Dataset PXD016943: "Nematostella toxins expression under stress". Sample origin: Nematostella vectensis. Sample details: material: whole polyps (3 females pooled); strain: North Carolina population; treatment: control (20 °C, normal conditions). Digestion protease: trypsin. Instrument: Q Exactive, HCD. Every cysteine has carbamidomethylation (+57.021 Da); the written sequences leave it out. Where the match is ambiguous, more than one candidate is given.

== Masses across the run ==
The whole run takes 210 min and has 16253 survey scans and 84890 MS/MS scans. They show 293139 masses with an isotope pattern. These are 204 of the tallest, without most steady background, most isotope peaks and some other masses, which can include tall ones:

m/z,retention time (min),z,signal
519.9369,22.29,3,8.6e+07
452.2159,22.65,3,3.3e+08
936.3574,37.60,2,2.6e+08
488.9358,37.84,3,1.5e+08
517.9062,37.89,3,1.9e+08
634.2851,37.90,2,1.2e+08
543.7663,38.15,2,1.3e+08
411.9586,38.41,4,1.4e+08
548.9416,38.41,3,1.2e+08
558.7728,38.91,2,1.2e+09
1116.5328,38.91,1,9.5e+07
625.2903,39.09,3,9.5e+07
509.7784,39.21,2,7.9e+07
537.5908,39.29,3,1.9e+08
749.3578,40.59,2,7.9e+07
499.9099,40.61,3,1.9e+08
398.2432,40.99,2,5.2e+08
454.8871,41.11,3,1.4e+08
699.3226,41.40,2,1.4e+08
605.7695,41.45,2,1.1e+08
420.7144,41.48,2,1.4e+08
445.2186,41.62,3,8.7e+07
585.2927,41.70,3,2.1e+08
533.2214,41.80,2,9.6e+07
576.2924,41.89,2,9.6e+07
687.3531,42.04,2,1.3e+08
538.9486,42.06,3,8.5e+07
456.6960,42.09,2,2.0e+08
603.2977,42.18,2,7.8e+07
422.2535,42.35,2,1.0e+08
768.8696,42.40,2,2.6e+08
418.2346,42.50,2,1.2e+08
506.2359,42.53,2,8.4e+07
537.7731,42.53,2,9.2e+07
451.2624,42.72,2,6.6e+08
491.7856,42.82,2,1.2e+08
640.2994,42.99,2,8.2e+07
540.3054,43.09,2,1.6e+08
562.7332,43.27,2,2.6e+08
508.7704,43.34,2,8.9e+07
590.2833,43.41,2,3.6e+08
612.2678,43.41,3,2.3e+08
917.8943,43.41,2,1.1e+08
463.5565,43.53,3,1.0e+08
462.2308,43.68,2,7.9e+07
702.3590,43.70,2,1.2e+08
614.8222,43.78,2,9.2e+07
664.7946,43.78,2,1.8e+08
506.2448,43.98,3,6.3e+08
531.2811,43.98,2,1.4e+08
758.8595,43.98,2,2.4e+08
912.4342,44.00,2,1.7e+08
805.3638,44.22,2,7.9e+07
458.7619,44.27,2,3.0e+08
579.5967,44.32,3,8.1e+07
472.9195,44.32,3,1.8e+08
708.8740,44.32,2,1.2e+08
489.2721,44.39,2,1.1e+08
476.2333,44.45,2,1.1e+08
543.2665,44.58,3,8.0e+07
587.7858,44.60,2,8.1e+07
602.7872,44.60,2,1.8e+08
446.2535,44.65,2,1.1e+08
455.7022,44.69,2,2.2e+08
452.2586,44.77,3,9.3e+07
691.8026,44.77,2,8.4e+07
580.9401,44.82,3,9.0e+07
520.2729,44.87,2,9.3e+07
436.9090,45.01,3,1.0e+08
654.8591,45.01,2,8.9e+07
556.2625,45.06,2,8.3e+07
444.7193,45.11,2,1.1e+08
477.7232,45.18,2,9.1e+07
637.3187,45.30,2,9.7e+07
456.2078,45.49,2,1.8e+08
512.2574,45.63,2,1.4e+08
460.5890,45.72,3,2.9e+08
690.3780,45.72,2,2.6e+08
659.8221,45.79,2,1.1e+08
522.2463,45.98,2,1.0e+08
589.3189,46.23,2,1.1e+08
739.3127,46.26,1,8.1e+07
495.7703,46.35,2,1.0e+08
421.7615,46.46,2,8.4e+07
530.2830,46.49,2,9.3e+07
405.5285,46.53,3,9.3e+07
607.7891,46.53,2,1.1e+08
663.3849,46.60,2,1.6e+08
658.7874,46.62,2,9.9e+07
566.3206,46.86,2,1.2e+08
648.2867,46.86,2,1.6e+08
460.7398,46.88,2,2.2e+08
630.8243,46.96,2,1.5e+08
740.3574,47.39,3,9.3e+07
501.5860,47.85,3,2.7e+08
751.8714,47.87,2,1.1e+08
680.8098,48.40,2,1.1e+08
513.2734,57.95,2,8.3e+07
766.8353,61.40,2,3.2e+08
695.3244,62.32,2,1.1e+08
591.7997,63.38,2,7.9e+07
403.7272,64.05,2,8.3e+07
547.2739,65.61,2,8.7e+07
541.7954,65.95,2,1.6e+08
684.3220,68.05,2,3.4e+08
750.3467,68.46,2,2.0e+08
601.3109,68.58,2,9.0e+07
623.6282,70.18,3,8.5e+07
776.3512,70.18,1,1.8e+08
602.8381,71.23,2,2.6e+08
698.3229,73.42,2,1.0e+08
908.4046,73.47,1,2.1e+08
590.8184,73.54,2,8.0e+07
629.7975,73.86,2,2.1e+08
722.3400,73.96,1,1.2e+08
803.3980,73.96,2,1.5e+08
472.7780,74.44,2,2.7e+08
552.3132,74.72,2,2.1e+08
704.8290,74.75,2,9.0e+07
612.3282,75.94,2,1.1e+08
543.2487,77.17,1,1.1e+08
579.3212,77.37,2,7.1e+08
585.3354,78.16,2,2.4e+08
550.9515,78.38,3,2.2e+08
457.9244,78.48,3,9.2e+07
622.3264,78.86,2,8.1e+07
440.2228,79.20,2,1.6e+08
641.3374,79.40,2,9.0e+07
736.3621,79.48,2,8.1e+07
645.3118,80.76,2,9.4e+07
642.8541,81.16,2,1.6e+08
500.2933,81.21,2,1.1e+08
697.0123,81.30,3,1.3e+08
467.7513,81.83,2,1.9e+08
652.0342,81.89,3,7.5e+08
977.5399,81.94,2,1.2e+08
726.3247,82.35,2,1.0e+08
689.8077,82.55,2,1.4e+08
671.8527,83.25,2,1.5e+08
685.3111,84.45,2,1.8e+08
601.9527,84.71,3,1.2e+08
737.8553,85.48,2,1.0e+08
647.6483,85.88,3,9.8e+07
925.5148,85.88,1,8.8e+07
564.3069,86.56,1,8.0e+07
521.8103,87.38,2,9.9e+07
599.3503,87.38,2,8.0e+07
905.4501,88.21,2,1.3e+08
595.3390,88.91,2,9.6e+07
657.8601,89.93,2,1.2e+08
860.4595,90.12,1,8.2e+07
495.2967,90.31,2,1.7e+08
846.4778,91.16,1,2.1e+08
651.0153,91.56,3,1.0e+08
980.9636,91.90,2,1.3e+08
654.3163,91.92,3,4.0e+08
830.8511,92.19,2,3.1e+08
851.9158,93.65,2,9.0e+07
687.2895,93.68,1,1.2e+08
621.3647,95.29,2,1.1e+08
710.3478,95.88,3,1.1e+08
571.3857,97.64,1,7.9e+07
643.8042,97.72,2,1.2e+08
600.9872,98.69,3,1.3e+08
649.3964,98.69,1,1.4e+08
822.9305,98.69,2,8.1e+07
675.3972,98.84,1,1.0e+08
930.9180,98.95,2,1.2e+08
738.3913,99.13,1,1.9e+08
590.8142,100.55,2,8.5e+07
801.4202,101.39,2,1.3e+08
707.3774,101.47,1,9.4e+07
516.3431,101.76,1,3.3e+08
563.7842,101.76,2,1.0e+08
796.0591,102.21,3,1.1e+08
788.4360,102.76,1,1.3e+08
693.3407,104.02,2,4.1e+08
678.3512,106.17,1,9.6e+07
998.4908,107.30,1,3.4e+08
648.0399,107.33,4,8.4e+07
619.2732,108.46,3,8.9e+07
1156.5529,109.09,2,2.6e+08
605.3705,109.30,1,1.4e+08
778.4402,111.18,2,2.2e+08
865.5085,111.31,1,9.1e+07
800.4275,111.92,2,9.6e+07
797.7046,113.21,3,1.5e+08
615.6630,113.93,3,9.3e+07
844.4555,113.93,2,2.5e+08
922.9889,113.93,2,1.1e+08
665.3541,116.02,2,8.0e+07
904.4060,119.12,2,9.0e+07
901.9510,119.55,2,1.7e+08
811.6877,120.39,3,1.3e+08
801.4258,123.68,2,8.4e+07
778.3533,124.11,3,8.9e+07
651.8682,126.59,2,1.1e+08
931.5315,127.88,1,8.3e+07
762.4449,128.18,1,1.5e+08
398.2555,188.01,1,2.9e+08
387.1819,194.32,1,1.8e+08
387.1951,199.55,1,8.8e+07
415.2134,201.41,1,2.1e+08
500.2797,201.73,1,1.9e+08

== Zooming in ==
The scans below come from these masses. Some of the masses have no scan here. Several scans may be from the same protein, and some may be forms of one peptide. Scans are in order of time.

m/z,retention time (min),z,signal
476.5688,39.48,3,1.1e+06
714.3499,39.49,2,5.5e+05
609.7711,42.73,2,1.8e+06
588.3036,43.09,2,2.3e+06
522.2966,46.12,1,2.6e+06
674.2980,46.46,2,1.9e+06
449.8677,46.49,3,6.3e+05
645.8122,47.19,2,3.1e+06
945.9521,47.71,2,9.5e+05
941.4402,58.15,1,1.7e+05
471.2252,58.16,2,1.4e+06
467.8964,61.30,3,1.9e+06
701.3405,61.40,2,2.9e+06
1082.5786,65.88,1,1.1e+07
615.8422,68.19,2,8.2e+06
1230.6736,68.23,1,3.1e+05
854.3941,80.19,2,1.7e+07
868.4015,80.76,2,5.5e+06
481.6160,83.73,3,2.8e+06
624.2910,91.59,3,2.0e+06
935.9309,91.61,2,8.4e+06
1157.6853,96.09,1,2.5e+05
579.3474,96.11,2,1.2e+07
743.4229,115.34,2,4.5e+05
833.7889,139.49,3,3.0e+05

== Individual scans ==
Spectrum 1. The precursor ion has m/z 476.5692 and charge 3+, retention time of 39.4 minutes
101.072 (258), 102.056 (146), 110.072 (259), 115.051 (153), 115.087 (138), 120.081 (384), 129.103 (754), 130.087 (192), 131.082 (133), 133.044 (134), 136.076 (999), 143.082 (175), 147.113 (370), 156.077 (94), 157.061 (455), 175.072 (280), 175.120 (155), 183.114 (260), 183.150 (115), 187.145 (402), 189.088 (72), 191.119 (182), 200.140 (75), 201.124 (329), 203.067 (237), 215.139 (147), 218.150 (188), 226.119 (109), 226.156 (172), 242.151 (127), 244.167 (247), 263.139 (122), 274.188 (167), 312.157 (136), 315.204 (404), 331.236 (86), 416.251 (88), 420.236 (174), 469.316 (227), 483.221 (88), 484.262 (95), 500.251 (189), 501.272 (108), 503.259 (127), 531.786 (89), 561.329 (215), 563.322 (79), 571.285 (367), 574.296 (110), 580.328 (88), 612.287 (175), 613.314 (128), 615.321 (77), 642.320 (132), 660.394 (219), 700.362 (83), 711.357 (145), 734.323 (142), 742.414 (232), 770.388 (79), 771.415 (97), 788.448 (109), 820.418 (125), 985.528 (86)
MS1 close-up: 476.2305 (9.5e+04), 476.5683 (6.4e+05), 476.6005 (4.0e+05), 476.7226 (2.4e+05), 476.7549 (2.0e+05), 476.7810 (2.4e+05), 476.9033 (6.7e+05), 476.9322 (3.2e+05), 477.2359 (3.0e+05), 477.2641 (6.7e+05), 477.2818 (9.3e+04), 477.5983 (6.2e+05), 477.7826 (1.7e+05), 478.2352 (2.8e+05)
Peak assignments: imm(Q) at 101.07; imm(E) at 102.06; imm(F) at 120.08; y1-H2O at 129.10; y1-NH3 at 130.09; imm(Y) at 136.08; y1 at 147.11; a2 at 175.07; y2-H2O at 200.14; y2-NH3 at 201.12; b2 at 203.07; y2 at 218.15; y3 at 315.20; y4 at 416.25; int. NKEQ at 500.25; y9²⁺ at 531.79; y5 at 563.32; y10²⁺ at 613.31; y7 at 820.42
Candidate peptides:
1. SDYNKEQFTPAK, probability 99%

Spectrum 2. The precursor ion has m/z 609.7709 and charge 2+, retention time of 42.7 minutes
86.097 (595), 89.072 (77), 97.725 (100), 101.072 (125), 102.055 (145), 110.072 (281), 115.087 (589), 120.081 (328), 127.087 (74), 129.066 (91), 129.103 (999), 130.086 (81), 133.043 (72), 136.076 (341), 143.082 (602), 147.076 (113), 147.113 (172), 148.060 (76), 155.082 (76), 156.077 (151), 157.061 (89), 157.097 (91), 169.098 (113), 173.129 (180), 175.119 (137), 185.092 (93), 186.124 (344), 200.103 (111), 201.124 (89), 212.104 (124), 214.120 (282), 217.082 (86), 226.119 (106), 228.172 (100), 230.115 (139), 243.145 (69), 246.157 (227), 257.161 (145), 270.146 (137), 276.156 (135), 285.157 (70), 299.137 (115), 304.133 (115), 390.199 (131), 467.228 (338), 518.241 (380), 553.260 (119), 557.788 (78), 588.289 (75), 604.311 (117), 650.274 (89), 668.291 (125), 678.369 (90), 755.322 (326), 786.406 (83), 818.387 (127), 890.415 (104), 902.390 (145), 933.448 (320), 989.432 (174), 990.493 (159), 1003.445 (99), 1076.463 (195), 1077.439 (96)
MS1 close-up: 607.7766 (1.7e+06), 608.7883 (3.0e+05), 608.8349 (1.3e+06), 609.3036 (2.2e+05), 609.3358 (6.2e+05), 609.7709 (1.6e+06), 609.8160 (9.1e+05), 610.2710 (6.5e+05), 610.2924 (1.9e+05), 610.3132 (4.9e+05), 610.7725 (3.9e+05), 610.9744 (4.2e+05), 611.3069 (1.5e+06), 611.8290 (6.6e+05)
Peak assignments: imm(E) at 102.06; a2 at 115.09; imm(F) at 120.08; imm(Y) at 136.08; b2 at 143.08; y1 at 148.06; b3-H2O at 212.10; b3 at 230.12; y2 at 276.16; b4-H2O at 299.14; y3 at 390.20; y4 at 553.26; y5-H2O at 650.27; y5 at 668.29; y6 at 755.32; y7 at 902.39; y8 at 989.43; y9 at 1076.46
Candidate peptides:
1. AASSFSDYNKE, probability 99%

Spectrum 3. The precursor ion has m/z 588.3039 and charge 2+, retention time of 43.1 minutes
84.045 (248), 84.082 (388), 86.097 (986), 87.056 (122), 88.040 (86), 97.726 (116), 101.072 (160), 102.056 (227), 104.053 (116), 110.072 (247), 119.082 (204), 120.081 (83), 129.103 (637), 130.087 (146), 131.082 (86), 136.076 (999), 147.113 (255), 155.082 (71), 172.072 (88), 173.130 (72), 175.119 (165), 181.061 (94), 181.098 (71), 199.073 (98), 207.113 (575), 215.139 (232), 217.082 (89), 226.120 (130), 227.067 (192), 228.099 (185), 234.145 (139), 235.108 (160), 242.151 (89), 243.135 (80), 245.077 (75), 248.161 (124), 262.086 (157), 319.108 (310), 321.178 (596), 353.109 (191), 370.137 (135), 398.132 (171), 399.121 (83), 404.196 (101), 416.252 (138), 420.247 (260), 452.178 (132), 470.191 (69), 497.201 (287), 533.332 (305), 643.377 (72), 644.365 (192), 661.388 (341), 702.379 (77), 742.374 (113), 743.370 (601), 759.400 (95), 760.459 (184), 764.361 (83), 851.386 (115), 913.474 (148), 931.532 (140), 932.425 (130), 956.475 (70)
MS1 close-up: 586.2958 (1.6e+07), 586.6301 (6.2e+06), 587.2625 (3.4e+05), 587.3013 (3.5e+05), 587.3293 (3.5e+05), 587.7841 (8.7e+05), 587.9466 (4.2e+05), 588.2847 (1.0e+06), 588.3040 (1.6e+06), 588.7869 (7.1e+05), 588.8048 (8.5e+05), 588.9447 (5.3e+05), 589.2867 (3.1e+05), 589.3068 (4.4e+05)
Peak assignments: imm(E-H2O) at 84.05; imm(K-NH3) at 84.08; imm(L/I) at 86.10; imm(N) at 87.06; imm(D) at 88.04; imm(Q) at 101.07; a1 at 102.06; y1-H2O at 129.10; y1-NH3 at 130.09; y1 at 147.11; a2 at 217.08; b2-H2O at 227.07; y2 at 234.15; b2 at 245.08; y3 at 321.18; b4-H2O at 398.13; y4 at 420.25; b5-H2O at 497.20; y5 at 533.33; y6-H2O at 643.38; y6-NH3 at 644.37; y6 at 661.39; y7 at 760.46; y9 at 931.53
Candidate peptides:
1. EDGNVQLVSSK, probability 99%

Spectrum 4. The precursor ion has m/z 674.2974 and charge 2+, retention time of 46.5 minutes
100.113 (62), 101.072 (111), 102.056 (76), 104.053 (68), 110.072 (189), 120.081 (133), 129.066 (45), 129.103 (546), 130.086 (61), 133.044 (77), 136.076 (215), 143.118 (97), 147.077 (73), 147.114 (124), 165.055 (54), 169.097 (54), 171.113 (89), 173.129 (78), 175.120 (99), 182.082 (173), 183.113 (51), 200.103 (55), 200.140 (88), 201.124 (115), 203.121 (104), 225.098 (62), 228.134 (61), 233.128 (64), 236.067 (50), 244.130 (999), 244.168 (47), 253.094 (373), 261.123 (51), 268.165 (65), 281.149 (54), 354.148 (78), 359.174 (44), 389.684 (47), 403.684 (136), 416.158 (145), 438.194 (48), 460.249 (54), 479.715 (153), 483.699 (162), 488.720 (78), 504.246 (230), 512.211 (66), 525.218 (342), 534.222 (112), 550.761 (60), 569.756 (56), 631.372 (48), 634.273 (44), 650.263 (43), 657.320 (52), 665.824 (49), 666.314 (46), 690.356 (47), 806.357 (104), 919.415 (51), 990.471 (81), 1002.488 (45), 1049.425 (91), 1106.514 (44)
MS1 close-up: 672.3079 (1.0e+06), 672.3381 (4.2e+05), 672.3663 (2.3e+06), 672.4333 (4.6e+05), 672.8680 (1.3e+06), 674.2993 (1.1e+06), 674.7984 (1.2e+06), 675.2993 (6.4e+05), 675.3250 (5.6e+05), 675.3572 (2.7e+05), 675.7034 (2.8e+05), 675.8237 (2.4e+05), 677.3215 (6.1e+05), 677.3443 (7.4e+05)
Peak assignments: imm(H) at 110.07; imm(C(cam)) at 133.04; imm(Y) at 136.08; y1 at 182.08; a2 at 225.10; b2 at 253.09; y2 at 281.15; b6²⁺ at 354.15; b7²⁺ at 403.68; b3 at 416.16; b8²⁺ at 483.70; b9-H2O²⁺ at 525.22; b9²⁺ at 534.22; b5 at 650.26; b7 at 806.36; b9-H2O at 1049.43
Candidate peptides:
1. DHYPHGVCTVY, probability 99%

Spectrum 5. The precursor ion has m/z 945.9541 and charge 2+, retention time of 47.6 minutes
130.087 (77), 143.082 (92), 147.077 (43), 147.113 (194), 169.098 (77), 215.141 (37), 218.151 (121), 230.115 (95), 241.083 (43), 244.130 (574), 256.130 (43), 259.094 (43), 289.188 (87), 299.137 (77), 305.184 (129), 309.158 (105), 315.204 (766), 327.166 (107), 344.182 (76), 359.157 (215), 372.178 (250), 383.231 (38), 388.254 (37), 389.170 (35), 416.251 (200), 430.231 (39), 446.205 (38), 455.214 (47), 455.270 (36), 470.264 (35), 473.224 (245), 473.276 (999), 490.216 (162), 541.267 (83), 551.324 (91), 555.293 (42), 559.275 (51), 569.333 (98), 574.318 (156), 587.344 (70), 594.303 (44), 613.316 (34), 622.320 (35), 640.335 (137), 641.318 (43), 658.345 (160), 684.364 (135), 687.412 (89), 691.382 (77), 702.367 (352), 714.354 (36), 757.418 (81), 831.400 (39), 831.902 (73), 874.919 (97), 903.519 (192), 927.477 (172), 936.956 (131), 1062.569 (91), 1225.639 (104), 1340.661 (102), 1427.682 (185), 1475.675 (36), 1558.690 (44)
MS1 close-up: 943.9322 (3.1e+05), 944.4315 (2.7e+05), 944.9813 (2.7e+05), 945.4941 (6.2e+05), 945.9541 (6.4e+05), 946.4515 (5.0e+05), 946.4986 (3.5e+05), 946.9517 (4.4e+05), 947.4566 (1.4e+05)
Compared with scan 1, the neutral mass is about 463.21 Da heavier. Recurring here: scan 1's y1, y2, y3, y4 and y10²⁺.
Peak assignments: y1-NH3 at 130.09; b2 at 143.08; y1 at 147.11; y2 at 218.15; b3 at 230.12; b4-H2O at 299.14; y3 at 315.20; y4 at 416.25; b5-H2O at 446.21; y10²⁺ at 613.32; y6 at 691.38; y12²⁺ at 714.35; y14²⁺ at 831.40; y14²⁺ M+1 at 831.90; y15²⁺ at 874.92; precursor-H2O²⁺ at 936.96; y9 at 1062.57; y10 at 1225.64; y11 at 1340.66; y12 at 1427.68; b13 at 1475.68; b14-H2O at 1558.69
Candidate peptides:
1. AASSFSDYNKEQFTPAK, probability 99%

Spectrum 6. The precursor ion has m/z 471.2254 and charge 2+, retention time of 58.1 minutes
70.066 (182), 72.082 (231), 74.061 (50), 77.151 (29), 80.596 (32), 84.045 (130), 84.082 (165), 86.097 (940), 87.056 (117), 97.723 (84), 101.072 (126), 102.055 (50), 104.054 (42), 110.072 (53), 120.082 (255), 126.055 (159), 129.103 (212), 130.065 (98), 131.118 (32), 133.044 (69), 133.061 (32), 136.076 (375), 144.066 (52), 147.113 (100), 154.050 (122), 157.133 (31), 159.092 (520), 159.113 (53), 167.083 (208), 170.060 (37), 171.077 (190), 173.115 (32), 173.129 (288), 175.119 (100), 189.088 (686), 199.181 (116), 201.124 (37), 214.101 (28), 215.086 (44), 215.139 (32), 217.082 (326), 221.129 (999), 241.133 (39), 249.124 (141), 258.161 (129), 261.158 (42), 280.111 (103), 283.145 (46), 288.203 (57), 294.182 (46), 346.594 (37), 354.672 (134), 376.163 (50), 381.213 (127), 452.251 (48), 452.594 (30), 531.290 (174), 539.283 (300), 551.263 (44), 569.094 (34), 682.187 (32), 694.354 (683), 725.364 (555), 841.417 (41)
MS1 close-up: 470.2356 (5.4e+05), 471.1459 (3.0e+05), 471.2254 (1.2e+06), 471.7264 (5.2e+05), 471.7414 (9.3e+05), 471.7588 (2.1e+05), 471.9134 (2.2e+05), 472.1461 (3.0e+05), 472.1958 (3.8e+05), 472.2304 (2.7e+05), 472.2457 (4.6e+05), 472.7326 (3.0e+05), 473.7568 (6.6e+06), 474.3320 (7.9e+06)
Peak assignments: imm(E-H2O) at 84.05; imm(K-NH3) at 84.08; imm(E) at 102.06; imm(F) at 120.08; y1-H2O at 129.10; y1 at 147.11; imm(W) at 159.09; a2 at 189.09; b2 at 217.08; y2 at 294.18; y6-NH3²⁺ at 354.67; y3 at 381.21; y4 at 452.25; y5 at 539.28; y6 at 725.36
Candidate peptides:
1. SEWSASFK, probability 99%

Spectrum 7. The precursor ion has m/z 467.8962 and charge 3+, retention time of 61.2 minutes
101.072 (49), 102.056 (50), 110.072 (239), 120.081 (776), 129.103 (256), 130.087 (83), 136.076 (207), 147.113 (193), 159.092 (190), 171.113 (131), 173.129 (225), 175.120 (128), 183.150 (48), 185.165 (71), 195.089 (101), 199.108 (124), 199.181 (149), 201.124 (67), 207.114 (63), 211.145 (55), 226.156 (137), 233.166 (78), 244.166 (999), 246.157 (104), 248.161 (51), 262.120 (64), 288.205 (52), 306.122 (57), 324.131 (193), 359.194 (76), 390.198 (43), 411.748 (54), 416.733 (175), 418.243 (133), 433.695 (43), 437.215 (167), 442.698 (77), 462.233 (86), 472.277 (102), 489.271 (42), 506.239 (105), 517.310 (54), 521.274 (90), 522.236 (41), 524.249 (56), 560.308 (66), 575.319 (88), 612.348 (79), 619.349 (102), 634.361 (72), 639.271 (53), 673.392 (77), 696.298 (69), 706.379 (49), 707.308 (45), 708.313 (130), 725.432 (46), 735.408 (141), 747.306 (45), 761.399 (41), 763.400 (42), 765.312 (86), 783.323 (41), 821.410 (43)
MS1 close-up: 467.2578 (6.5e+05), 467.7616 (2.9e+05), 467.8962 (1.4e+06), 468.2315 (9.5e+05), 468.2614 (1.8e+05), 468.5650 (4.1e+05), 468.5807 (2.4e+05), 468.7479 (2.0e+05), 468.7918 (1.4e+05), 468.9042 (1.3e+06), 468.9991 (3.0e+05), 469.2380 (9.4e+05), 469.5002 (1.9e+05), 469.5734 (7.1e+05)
Peak assignments: imm(E) at 102.06; imm(H) at 110.07; imm(F) at 120.08; y1-H2O at 129.10; y1-NH3 at 130.09; y1 at 147.11; int. LS-CO at 173.13; b2 at 195.09; int. LS at 201.12; y2-H2O at 226.16; y2 at 244.17; b3-H2O at 306.12; b3 at 324.13; y3 at 359.19; b4 at 437.22; y4 at 472.28; b5-H2O at 506.24; b5 at 524.25; y5 at 619.35; b6 at 639.27; b7 at 696.30; y6 at 706.38; y7 at 763.40; b8-H2O at 765.31; b8 at 783.32
Candidate peptides:
1. HGELSDGSFIDPK, probability 99%

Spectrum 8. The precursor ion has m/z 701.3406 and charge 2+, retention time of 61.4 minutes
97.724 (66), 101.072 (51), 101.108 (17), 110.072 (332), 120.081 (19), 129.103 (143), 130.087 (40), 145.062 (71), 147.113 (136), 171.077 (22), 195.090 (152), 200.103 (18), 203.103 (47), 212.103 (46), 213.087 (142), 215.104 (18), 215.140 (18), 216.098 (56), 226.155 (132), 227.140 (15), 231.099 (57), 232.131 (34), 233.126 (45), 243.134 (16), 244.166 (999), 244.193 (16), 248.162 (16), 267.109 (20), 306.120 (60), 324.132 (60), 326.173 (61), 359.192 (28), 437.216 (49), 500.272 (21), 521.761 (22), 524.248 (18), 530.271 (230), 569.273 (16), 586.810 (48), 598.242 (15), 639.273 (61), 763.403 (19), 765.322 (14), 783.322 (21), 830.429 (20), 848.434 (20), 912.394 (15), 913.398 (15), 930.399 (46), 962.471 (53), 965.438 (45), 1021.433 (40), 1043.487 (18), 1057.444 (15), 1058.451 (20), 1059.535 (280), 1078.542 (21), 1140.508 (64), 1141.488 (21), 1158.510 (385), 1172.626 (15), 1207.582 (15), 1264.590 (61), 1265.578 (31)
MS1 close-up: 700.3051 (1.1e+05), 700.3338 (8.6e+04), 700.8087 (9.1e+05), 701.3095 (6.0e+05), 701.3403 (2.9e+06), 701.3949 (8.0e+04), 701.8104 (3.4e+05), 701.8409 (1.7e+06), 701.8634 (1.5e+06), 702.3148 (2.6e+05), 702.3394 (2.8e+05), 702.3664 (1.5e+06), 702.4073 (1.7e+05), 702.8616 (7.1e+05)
The same neutral mass as scan 7, in a different charge state and at about the same time. The peaks in common include scan 7's b4, b5, b6, b8, y1, y2, y3 and y7.
Peak assignments: imm(K) at 101.11; imm(H) at 110.07; imm(F) at 120.08; y1-H2O at 129.10; y1-NH3 at 130.09; int. GS at 145.06; y1 at 147.11; b2 at 195.09; int. DP at 213.09; int. EL-CO at 215.14; y2-H2O at 226.16; y2-NH3 at 227.14; int. EL at 243.13; y2 at 244.17; b3-H2O at 306.12; b3 at 324.13; int. IDP at 326.17; y3 at 359.19; b4 at 437.22; b5 at 524.25; b6 at 639.27; y7 at 763.40; b8-H2O at 765.32; b8 at 783.32; b9-H2O at 912.39; b9-H2O M+1 at 913.40; b9 at 930.40; b10 at 1043.49; y10 at 1078.54; b11-H2O at 1140.51; b11 at 1158.51; y11 at 1207.58; y12 at 1264.59
Candidate peptides:
1. HGELSDGSFIDPK, probability 99%

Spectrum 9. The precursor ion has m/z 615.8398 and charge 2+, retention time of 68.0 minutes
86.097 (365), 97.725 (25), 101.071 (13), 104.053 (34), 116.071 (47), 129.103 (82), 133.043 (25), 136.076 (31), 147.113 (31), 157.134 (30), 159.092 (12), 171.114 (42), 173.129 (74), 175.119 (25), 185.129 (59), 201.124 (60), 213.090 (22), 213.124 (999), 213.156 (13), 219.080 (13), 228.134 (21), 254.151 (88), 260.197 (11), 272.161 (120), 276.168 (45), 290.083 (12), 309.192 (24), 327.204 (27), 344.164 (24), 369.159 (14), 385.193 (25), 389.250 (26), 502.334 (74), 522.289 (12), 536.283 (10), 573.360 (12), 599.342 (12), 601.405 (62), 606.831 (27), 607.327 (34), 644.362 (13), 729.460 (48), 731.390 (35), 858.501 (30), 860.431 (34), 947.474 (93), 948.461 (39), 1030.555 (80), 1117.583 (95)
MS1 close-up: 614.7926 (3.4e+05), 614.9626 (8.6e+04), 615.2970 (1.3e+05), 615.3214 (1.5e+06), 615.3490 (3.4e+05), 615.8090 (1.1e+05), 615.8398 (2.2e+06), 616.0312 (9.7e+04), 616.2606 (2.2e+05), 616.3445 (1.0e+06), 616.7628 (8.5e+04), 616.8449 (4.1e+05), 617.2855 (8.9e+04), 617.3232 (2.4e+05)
Peak assignments: imm(L/I) at 86.10; imm(Q) at 101.07; a2 at 173.13; y1 at 175.12; b2 at 201.12; y2 at 276.17; y3 at 389.25; y4 at 502.33; y5 at 601.41; precursor-H2O²⁺ at 606.83; precursor-NH3²⁺ at 607.33; y6 at 729.46; y7 at 858.50; y9 at 1030.56; y10 at 1117.58
Candidate peptides:
1. LSGDEQVLITR, probability 99%

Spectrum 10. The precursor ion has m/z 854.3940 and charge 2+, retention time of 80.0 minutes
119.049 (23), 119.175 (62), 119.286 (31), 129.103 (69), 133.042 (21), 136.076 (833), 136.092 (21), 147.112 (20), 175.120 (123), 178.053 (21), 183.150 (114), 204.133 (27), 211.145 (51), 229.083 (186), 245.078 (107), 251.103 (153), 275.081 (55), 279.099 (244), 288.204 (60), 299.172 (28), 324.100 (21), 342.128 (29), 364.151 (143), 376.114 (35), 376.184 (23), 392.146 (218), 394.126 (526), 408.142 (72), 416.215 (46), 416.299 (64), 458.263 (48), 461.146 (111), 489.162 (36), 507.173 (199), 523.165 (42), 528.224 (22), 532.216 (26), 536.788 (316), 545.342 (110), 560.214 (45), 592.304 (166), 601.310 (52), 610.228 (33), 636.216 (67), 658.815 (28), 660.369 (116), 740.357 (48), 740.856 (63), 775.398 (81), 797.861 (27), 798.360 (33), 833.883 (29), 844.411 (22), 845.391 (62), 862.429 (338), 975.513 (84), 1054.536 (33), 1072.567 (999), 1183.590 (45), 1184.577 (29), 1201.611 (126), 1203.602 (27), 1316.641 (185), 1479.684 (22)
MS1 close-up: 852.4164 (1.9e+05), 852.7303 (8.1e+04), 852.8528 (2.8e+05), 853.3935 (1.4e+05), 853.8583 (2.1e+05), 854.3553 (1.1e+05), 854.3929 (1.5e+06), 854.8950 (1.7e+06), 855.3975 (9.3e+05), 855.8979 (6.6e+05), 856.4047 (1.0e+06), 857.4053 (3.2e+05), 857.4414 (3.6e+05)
Peak assignments: imm(Y) at 136.08; y1 at 175.12; int. PI-CO at 183.15; int. PI at 211.15; b2 at 229.08; int. DE at 245.08; int. DY-CO at 251.10; int. DY at 279.10; y2 at 288.20; int. DEP at 342.13; a3 at 364.15; b3 at 392.15; int. DYD at 394.13; int. YDE at 408.14; y3 at 416.30; b4-H2O at 489.16; b4 at 507.17; int. DYDE at 523.17; y9²⁺ at 536.79; y4 at 545.34; y10-H2O²⁺ at 592.30; y10²⁺ at 601.31; b5 at 636.22; y11²⁺ at 658.82; y5 at 660.37; y12²⁺ at 740.36; y12²⁺ M+1 at 740.86; y6 at 775.40; y13²⁺ at 797.86; y13²⁺ M+1 at 798.36; y7-H2O at 844.41; precursor-H2O²⁺ at 845.39; y7 at 862.43; y8 at 975.51; y9 at 1072.57; y10-H2O at 1183.59; y10-NH3 at 1184.58; y10 at 1201.61; y11 at 1316.64
Candidate peptides:
1. (+42.01)-ADYDEPISDDEKIR, probability 99%

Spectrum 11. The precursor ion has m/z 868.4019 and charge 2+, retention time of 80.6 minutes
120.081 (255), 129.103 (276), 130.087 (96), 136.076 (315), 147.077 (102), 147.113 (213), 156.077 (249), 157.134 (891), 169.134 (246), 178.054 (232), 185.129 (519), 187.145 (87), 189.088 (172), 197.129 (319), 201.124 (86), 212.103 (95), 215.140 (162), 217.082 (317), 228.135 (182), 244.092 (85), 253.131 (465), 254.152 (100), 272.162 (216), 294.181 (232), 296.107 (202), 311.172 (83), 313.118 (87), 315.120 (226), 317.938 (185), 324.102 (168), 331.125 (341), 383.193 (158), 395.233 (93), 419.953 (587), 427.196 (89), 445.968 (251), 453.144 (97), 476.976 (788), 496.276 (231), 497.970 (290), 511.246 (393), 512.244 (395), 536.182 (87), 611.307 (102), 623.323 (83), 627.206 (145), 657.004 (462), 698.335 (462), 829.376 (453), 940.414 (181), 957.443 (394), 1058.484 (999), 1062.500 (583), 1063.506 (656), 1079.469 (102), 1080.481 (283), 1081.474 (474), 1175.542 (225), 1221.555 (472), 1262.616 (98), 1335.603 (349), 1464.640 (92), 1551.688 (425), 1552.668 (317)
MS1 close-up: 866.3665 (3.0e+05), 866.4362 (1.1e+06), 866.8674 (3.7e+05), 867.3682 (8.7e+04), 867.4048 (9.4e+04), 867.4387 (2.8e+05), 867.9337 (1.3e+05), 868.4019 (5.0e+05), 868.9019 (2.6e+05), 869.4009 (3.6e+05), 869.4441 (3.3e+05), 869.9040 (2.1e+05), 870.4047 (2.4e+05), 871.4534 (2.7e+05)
Peak assignments: imm(F) at 120.08; y1-H2O at 129.10; y1-NH3 at 130.09; imm(Y) at 136.08; y1 at 147.11; a2 at 157.13; b2 at 185.13; int. SE-CO at 189.09; int. IS at 201.12; int. SE at 217.08; int. EN at 244.09; b3-H2O at 254.15; b3 at 272.16; y2 at 294.18; int. SEN-H2O at 313.12; int. SEN at 331.13; b4-H2O at 383.19; y3 at 395.23; y4 at 496.28; y5 at 611.31; y6 at 698.34; y7 at 829.38; y8-NH3 at 940.41; y8 at 957.44; y9 at 1058.48; y10 at 1221.56; y11 at 1335.60; y12 at 1464.64; y13 at 1551.69
Candidate peptides:
1. AISENYTQMSDTTFK, probability 99%

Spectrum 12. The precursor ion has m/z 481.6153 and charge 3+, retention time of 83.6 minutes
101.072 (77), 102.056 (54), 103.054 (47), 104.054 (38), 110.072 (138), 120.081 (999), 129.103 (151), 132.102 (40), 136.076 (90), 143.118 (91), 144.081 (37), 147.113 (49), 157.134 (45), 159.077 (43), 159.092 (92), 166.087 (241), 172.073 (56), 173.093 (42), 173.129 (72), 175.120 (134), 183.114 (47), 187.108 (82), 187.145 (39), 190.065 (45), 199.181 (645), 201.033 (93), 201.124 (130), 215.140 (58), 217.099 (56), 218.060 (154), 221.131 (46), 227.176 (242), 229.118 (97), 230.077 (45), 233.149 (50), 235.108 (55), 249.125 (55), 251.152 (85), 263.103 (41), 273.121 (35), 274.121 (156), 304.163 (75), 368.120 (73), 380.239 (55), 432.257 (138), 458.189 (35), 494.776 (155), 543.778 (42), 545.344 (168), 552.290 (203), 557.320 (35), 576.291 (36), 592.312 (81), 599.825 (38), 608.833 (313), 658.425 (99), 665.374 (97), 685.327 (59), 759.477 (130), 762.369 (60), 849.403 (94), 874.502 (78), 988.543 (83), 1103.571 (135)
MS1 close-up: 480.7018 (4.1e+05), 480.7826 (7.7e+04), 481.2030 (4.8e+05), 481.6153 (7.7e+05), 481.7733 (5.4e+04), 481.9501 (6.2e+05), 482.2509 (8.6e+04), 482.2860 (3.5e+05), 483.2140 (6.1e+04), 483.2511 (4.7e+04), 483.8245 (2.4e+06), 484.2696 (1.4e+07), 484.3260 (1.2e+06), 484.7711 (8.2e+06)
Peak assignments: imm(E) at 102.06; y1 at 175.12; int. TL-CO at 187.15; a2 at 199.18; int. LD-CO at 201.12; int. TL at 215.14; b2 at 227.18; int. LD at 229.12; int. DN at 230.08; y2 at 304.16; y6²⁺ at 380.24; y3 at 432.26; int. LDND at 458.19; y8²⁺ at 494.78; y9-NH3²⁺ at 543.78; y4 at 545.34; y9²⁺ at 552.29; y10-H2O²⁺ at 599.83; y10²⁺ at 608.83; y5 at 658.43; y11²⁺ at 665.37; y6 at 759.48; y7 at 874.50; y8 at 988.54; y9 at 1103.57
Candidate peptides:
1. ILLDNDTLLKER, probability 99%

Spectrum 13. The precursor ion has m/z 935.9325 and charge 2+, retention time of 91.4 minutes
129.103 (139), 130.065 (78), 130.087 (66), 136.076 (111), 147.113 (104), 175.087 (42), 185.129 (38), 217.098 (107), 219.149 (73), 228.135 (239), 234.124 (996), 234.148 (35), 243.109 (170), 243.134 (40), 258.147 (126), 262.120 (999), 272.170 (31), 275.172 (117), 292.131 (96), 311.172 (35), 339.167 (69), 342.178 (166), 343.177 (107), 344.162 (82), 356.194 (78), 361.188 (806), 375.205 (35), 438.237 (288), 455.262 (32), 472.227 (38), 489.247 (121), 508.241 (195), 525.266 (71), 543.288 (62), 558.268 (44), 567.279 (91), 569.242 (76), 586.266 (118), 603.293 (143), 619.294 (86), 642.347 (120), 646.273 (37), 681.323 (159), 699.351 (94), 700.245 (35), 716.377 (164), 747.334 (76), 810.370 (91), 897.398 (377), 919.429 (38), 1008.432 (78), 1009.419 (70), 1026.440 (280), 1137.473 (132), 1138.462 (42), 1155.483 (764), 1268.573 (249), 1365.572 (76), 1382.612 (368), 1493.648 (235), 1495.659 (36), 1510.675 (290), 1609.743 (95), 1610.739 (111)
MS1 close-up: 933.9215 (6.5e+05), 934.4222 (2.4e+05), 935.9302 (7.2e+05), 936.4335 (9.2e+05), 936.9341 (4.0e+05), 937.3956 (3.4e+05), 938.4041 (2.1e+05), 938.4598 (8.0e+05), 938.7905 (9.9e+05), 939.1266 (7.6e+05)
Peak assignments: y1-H2O at 129.10; y1-NH3 at 130.09; imm(Y) at 136.08; y1 at 147.11; int. VQ at 228.14; a2 at 234.12; int. QN at 243.11; int. IE at 243.13; y2-NH3 at 258.15; b2 at 262.12; y2 at 275.17; int. YQ at 292.13; int. VQN at 342.18; b3-H2O at 343.18; b3-NH3 at 344.16; int. QNI at 356.19; b3 at 361.19; int. FVQ at 375.21; y3 at 438.24; int. VQNI at 455.26; b4 at 489.25; y4 at 567.28; y9-H2O²⁺ at 569.24; b5-NH3 at 586.27; b5 at 603.29; y5 at 681.32; b6-NH3 at 699.35; b6 at 716.38; y12-NH3²⁺ at 747.33; y6 at 810.37; y7 at 897.40; y8-H2O at 1008.43; y8-NH3 at 1009.42; y8 at 1026.44; y9-H2O at 1137.47; y9-NH3 at 1138.46; y9 at 1155.48; y10 at 1268.57; y11-NH3 at 1365.57; y11 at 1382.61; y12-NH3 at 1493.65; y12 at 1510.68; y13 at 1609.74; y13 M+1 at 1610.74
Candidate peptides:
1. NFVQNIEESENEYQK, probability 99%

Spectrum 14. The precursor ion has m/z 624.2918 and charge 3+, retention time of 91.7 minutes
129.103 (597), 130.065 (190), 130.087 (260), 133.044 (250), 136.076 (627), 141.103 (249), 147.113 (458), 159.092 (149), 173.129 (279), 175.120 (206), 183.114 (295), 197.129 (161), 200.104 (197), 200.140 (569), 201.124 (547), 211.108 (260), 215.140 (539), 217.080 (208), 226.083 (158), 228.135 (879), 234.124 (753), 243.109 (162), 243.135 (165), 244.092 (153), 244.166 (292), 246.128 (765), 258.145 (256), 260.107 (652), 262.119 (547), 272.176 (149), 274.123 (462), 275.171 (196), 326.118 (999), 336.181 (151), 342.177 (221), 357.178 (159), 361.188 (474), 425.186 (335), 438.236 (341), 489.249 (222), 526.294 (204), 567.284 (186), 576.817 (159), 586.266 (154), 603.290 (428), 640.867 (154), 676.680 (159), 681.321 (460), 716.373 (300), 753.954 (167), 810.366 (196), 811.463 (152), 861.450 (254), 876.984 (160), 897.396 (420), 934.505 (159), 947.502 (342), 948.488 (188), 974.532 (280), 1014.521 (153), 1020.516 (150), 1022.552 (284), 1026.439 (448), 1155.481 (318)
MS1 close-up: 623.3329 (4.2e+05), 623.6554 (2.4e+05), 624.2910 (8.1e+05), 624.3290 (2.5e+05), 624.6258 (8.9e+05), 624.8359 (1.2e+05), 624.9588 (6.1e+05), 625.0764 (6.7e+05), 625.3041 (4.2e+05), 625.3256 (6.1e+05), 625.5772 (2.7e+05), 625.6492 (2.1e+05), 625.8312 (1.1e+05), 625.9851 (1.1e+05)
The same neutral mass as scan 13, in a different charge state and at about the same time. Shared peaks include scan 13's y2, y3, y4, y5, y6, y7, y8 and y9.
Peak assignments: y1-H2O at 129.10; y1-NH3 at 130.09; imm(Y) at 136.08; y1 at 147.11; y3-NH3²⁺ at 211.11; a2 at 234.12; y2-NH3 at 258.15; b2 at 262.12; y2 at 275.17; int. VQN at 342.18; int. NIE at 357.18; b3 at 361.19; y3 at 438.24; b4 at 489.25; y4 at 567.28; b5-NH3 at 586.27; b5 at 603.29; y5 at 681.32; b6 at 716.37; y6 at 810.37; y7 at 897.40; y8 at 1026.44; y9 at 1155.48
Candidate peptides:
1. NFVQNIEESENEYQK, probability 99%

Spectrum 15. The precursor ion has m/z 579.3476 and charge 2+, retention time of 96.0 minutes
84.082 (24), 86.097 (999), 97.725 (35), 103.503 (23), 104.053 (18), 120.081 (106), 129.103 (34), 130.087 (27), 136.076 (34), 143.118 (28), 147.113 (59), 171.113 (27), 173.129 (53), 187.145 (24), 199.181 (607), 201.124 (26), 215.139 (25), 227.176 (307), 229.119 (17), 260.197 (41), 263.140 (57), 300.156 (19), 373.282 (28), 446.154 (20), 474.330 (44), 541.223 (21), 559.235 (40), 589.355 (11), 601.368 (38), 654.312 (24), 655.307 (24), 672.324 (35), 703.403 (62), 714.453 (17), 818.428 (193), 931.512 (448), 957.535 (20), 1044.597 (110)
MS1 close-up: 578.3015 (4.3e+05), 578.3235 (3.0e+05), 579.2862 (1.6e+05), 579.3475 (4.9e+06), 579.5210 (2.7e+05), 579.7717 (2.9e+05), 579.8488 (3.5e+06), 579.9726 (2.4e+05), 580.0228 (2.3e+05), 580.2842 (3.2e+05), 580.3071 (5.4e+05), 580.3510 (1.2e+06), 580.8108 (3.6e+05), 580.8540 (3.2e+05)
Against scan 12, this peptide measures about 285.14 Da lighter. Shared peaks include scan 12's b2. Shifted by that mass: that scan's y3 to 147.11 (y1 here), y4 to 260.20 (y2 here), y5 to 373.28 (y3 here), y6 to 474.33 (y4 here), y7 to 589.36 (y5 here).
Peak assignments: imm(K-NH3) at 84.08; imm(L/I) at 86.10; y1-H2O at 129.10; y1-NH3 at 130.09; y1 at 147.11; int. TL-CO at 187.15; a2 at 199.18; int. LD-CO at 201.12; int. TL at 215.14; b2 at 227.18; int. LD at 229.12; y2 at 260.20; y3 at 373.28; int. DNDT at 446.15; y4 at 474.33; y5 at 589.36; y6 at 703.40; y7 at 818.43; y8 at 931.51; y9 at 1044.60
Candidate peptides:
1. ILLDNDTLLK, probability 99%

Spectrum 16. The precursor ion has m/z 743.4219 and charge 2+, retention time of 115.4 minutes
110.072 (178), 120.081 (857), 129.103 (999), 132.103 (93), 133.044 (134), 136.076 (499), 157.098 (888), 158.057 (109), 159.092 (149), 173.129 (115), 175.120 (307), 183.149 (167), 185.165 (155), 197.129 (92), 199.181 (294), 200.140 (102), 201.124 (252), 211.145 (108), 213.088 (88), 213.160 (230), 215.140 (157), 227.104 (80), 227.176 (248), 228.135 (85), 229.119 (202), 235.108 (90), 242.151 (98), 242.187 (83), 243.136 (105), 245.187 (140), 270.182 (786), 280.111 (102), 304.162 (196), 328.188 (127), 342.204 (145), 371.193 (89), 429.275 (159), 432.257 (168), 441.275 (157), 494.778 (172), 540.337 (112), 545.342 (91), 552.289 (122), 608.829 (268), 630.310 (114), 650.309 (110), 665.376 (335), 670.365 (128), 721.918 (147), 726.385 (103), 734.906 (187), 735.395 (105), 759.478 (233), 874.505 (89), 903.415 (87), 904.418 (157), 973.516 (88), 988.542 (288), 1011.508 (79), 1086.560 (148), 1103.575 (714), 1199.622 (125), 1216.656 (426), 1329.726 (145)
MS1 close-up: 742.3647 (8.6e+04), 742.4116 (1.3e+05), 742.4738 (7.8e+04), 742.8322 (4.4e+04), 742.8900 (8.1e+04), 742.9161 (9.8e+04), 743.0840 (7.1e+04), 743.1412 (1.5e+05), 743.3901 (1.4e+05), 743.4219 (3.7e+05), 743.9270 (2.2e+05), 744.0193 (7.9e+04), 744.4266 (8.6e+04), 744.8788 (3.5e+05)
Against scan 12, the neutral mass is about 43.01 Da heavier. Shared peaks include that scan's y6, y7, y8, y8²⁺, y9, y9²⁺, y10²⁺ and y11²⁺. Shifted by that mass: that scan's b2 to 270.18.
Peak assignments: a1 at 129.10; b1 at 157.10; y1 at 175.12; int. TL-H2O at 197.13; int. LL-CO at 199.18; int. LD-CO at 201.12; int. TL at 215.14; int. LL at 227.18; int. LD at 229.12; a2 at 242.19; b2 at 270.18; y2 at 304.16; int. LLD at 342.20; y3 at 432.26; y8²⁺ at 494.78; y4 at 545.34; y9²⁺ at 552.29; y10²⁺ at 608.83; y11²⁺ at 665.38; precursor-NH3²⁺ at 734.91; y6 at 759.48; y7 at 874.51; y8 at 988.54; y9-NH3 at 1086.56; y9 at 1103.58; y10-NH3 at 1199.62; y10 at 1216.66; y11 at 1329.73
Candidate peptides:
1. (+43.01)-ILLDNDTLLKER, probability 85%

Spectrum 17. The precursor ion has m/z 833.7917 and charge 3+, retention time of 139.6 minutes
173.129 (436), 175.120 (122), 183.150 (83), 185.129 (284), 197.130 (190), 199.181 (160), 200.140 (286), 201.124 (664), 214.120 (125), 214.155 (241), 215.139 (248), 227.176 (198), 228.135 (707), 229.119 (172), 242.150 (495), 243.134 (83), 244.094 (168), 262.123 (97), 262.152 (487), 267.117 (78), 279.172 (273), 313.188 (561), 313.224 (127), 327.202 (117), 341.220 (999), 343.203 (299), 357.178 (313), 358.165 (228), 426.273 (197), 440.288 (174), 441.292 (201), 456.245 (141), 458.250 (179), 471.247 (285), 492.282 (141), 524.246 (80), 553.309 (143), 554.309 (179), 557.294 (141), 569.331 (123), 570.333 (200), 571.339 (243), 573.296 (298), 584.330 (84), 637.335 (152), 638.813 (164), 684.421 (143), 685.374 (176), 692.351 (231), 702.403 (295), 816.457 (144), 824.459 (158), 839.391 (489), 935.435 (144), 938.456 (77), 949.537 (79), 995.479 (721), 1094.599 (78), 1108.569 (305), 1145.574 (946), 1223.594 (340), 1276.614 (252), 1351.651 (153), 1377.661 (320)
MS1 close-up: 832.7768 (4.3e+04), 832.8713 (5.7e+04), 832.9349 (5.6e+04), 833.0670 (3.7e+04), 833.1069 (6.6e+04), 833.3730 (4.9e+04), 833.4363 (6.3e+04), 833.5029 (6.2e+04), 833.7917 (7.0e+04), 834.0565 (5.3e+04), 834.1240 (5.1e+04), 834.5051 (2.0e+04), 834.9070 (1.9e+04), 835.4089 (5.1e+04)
Peak assignments: b2 at 185.13; b3 at 313.19; int. INE at 357.18; int. LDE at 358.17; b4 at 426.27; int. LLDE at 471.25; y10²⁺ at 573.30; y11²⁺ at 638.81; y6 at 692.35; y8 at 935.44; y10 at 1145.57; y11 at 1276.61; y12 at 1377.66
Candidate peptides:
1. ALQLLDEILITMPINEPRPHDA, probability 90%

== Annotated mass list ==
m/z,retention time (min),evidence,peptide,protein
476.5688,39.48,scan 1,SDYNKEQFTPAK,F-actin-capping protein subunit alpha (A7S181)
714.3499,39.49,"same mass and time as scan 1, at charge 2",SDYNKEQFTPAK,F-actin-capping protein subunit alpha (A7S181)
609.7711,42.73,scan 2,AASSFSDYNKE,F-actin-capping protein subunit alpha (A7S181)
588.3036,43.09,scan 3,EDGNVQLVSSK,F-actin-capping protein subunit alpha (A7S181)
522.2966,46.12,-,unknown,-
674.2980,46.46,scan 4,DHYPHGVCTVY,F-actin-capping protein subunit alpha (A7S181)
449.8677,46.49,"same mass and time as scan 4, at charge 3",DHYPHGVCTVY,F-actin-capping protein subunit alpha (A7S181)
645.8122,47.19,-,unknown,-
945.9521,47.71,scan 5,AASSFSDYNKEQFTPAK,F-actin-capping protein subunit alpha (A7S181)
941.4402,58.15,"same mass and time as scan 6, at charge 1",SEWSASFK,F-actin-capping protein subunit alpha (A7S181)
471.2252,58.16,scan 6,SEWSASFK,F-actin-capping protein subunit alpha (A7S181)
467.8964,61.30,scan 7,HGELSDGSFIDPK,F-actin-capping protein subunit alpha (A7S181)
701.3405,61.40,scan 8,HGELSDGSFIDPK,F-actin-capping protein subunit alpha (A7S181)
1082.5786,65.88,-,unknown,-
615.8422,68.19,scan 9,LSGDEQVLITR,F-actin-capping protein subunit alpha (A7S181)
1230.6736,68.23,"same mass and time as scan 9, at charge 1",LSGDEQVLITR,F-actin-capping protein subunit alpha (A7S181)
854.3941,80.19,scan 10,(+42.01)-ADYDEPISDDEKIR,F-actin-capping protein subunit alpha (A7S181)
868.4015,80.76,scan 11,AISENYTQMSDTTFK,F-actin-capping protein subunit alpha (A7S181)
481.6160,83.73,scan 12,ILLDNDTLLKER,F-actin-capping protein subunit alpha (A7S181)
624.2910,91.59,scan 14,NFVQNIEESENEYQK,F-actin-capping protein subunit alpha (A7S181)
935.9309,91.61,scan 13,NFVQNIEESENEYQK,F-actin-capping protein subunit alpha (A7S181)
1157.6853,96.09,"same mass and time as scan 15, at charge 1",ILLDNDTLLK,F-actin-capping protein subunit alpha (A7S181)
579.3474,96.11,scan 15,ILLDNDTLLK,F-actin-capping protein subunit alpha (A7S181)
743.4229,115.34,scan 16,(+43.01)-ILLDNDTLLKER,F-actin-capping protein subunit alpha (A7S181)
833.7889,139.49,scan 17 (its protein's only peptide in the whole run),ALQLLDEILITMPINEPRPHDA,Mothers against decapentaplegic homolog (A7SY32) (rests on one peptide)

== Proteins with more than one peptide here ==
- Scans 1, 2, 3, 4, 5, 6, 7, 8, 9, 10, 11, 12, 13, 14, 15 and 16: 13 peptides of F-actin-capping protein subunit alpha (NEMVEDRAFT_v1g242138, A7S181). These scans cover residues 2-15, 38-90, 133-143, 174-181, 201-211 and 228-257 of its 287 residues.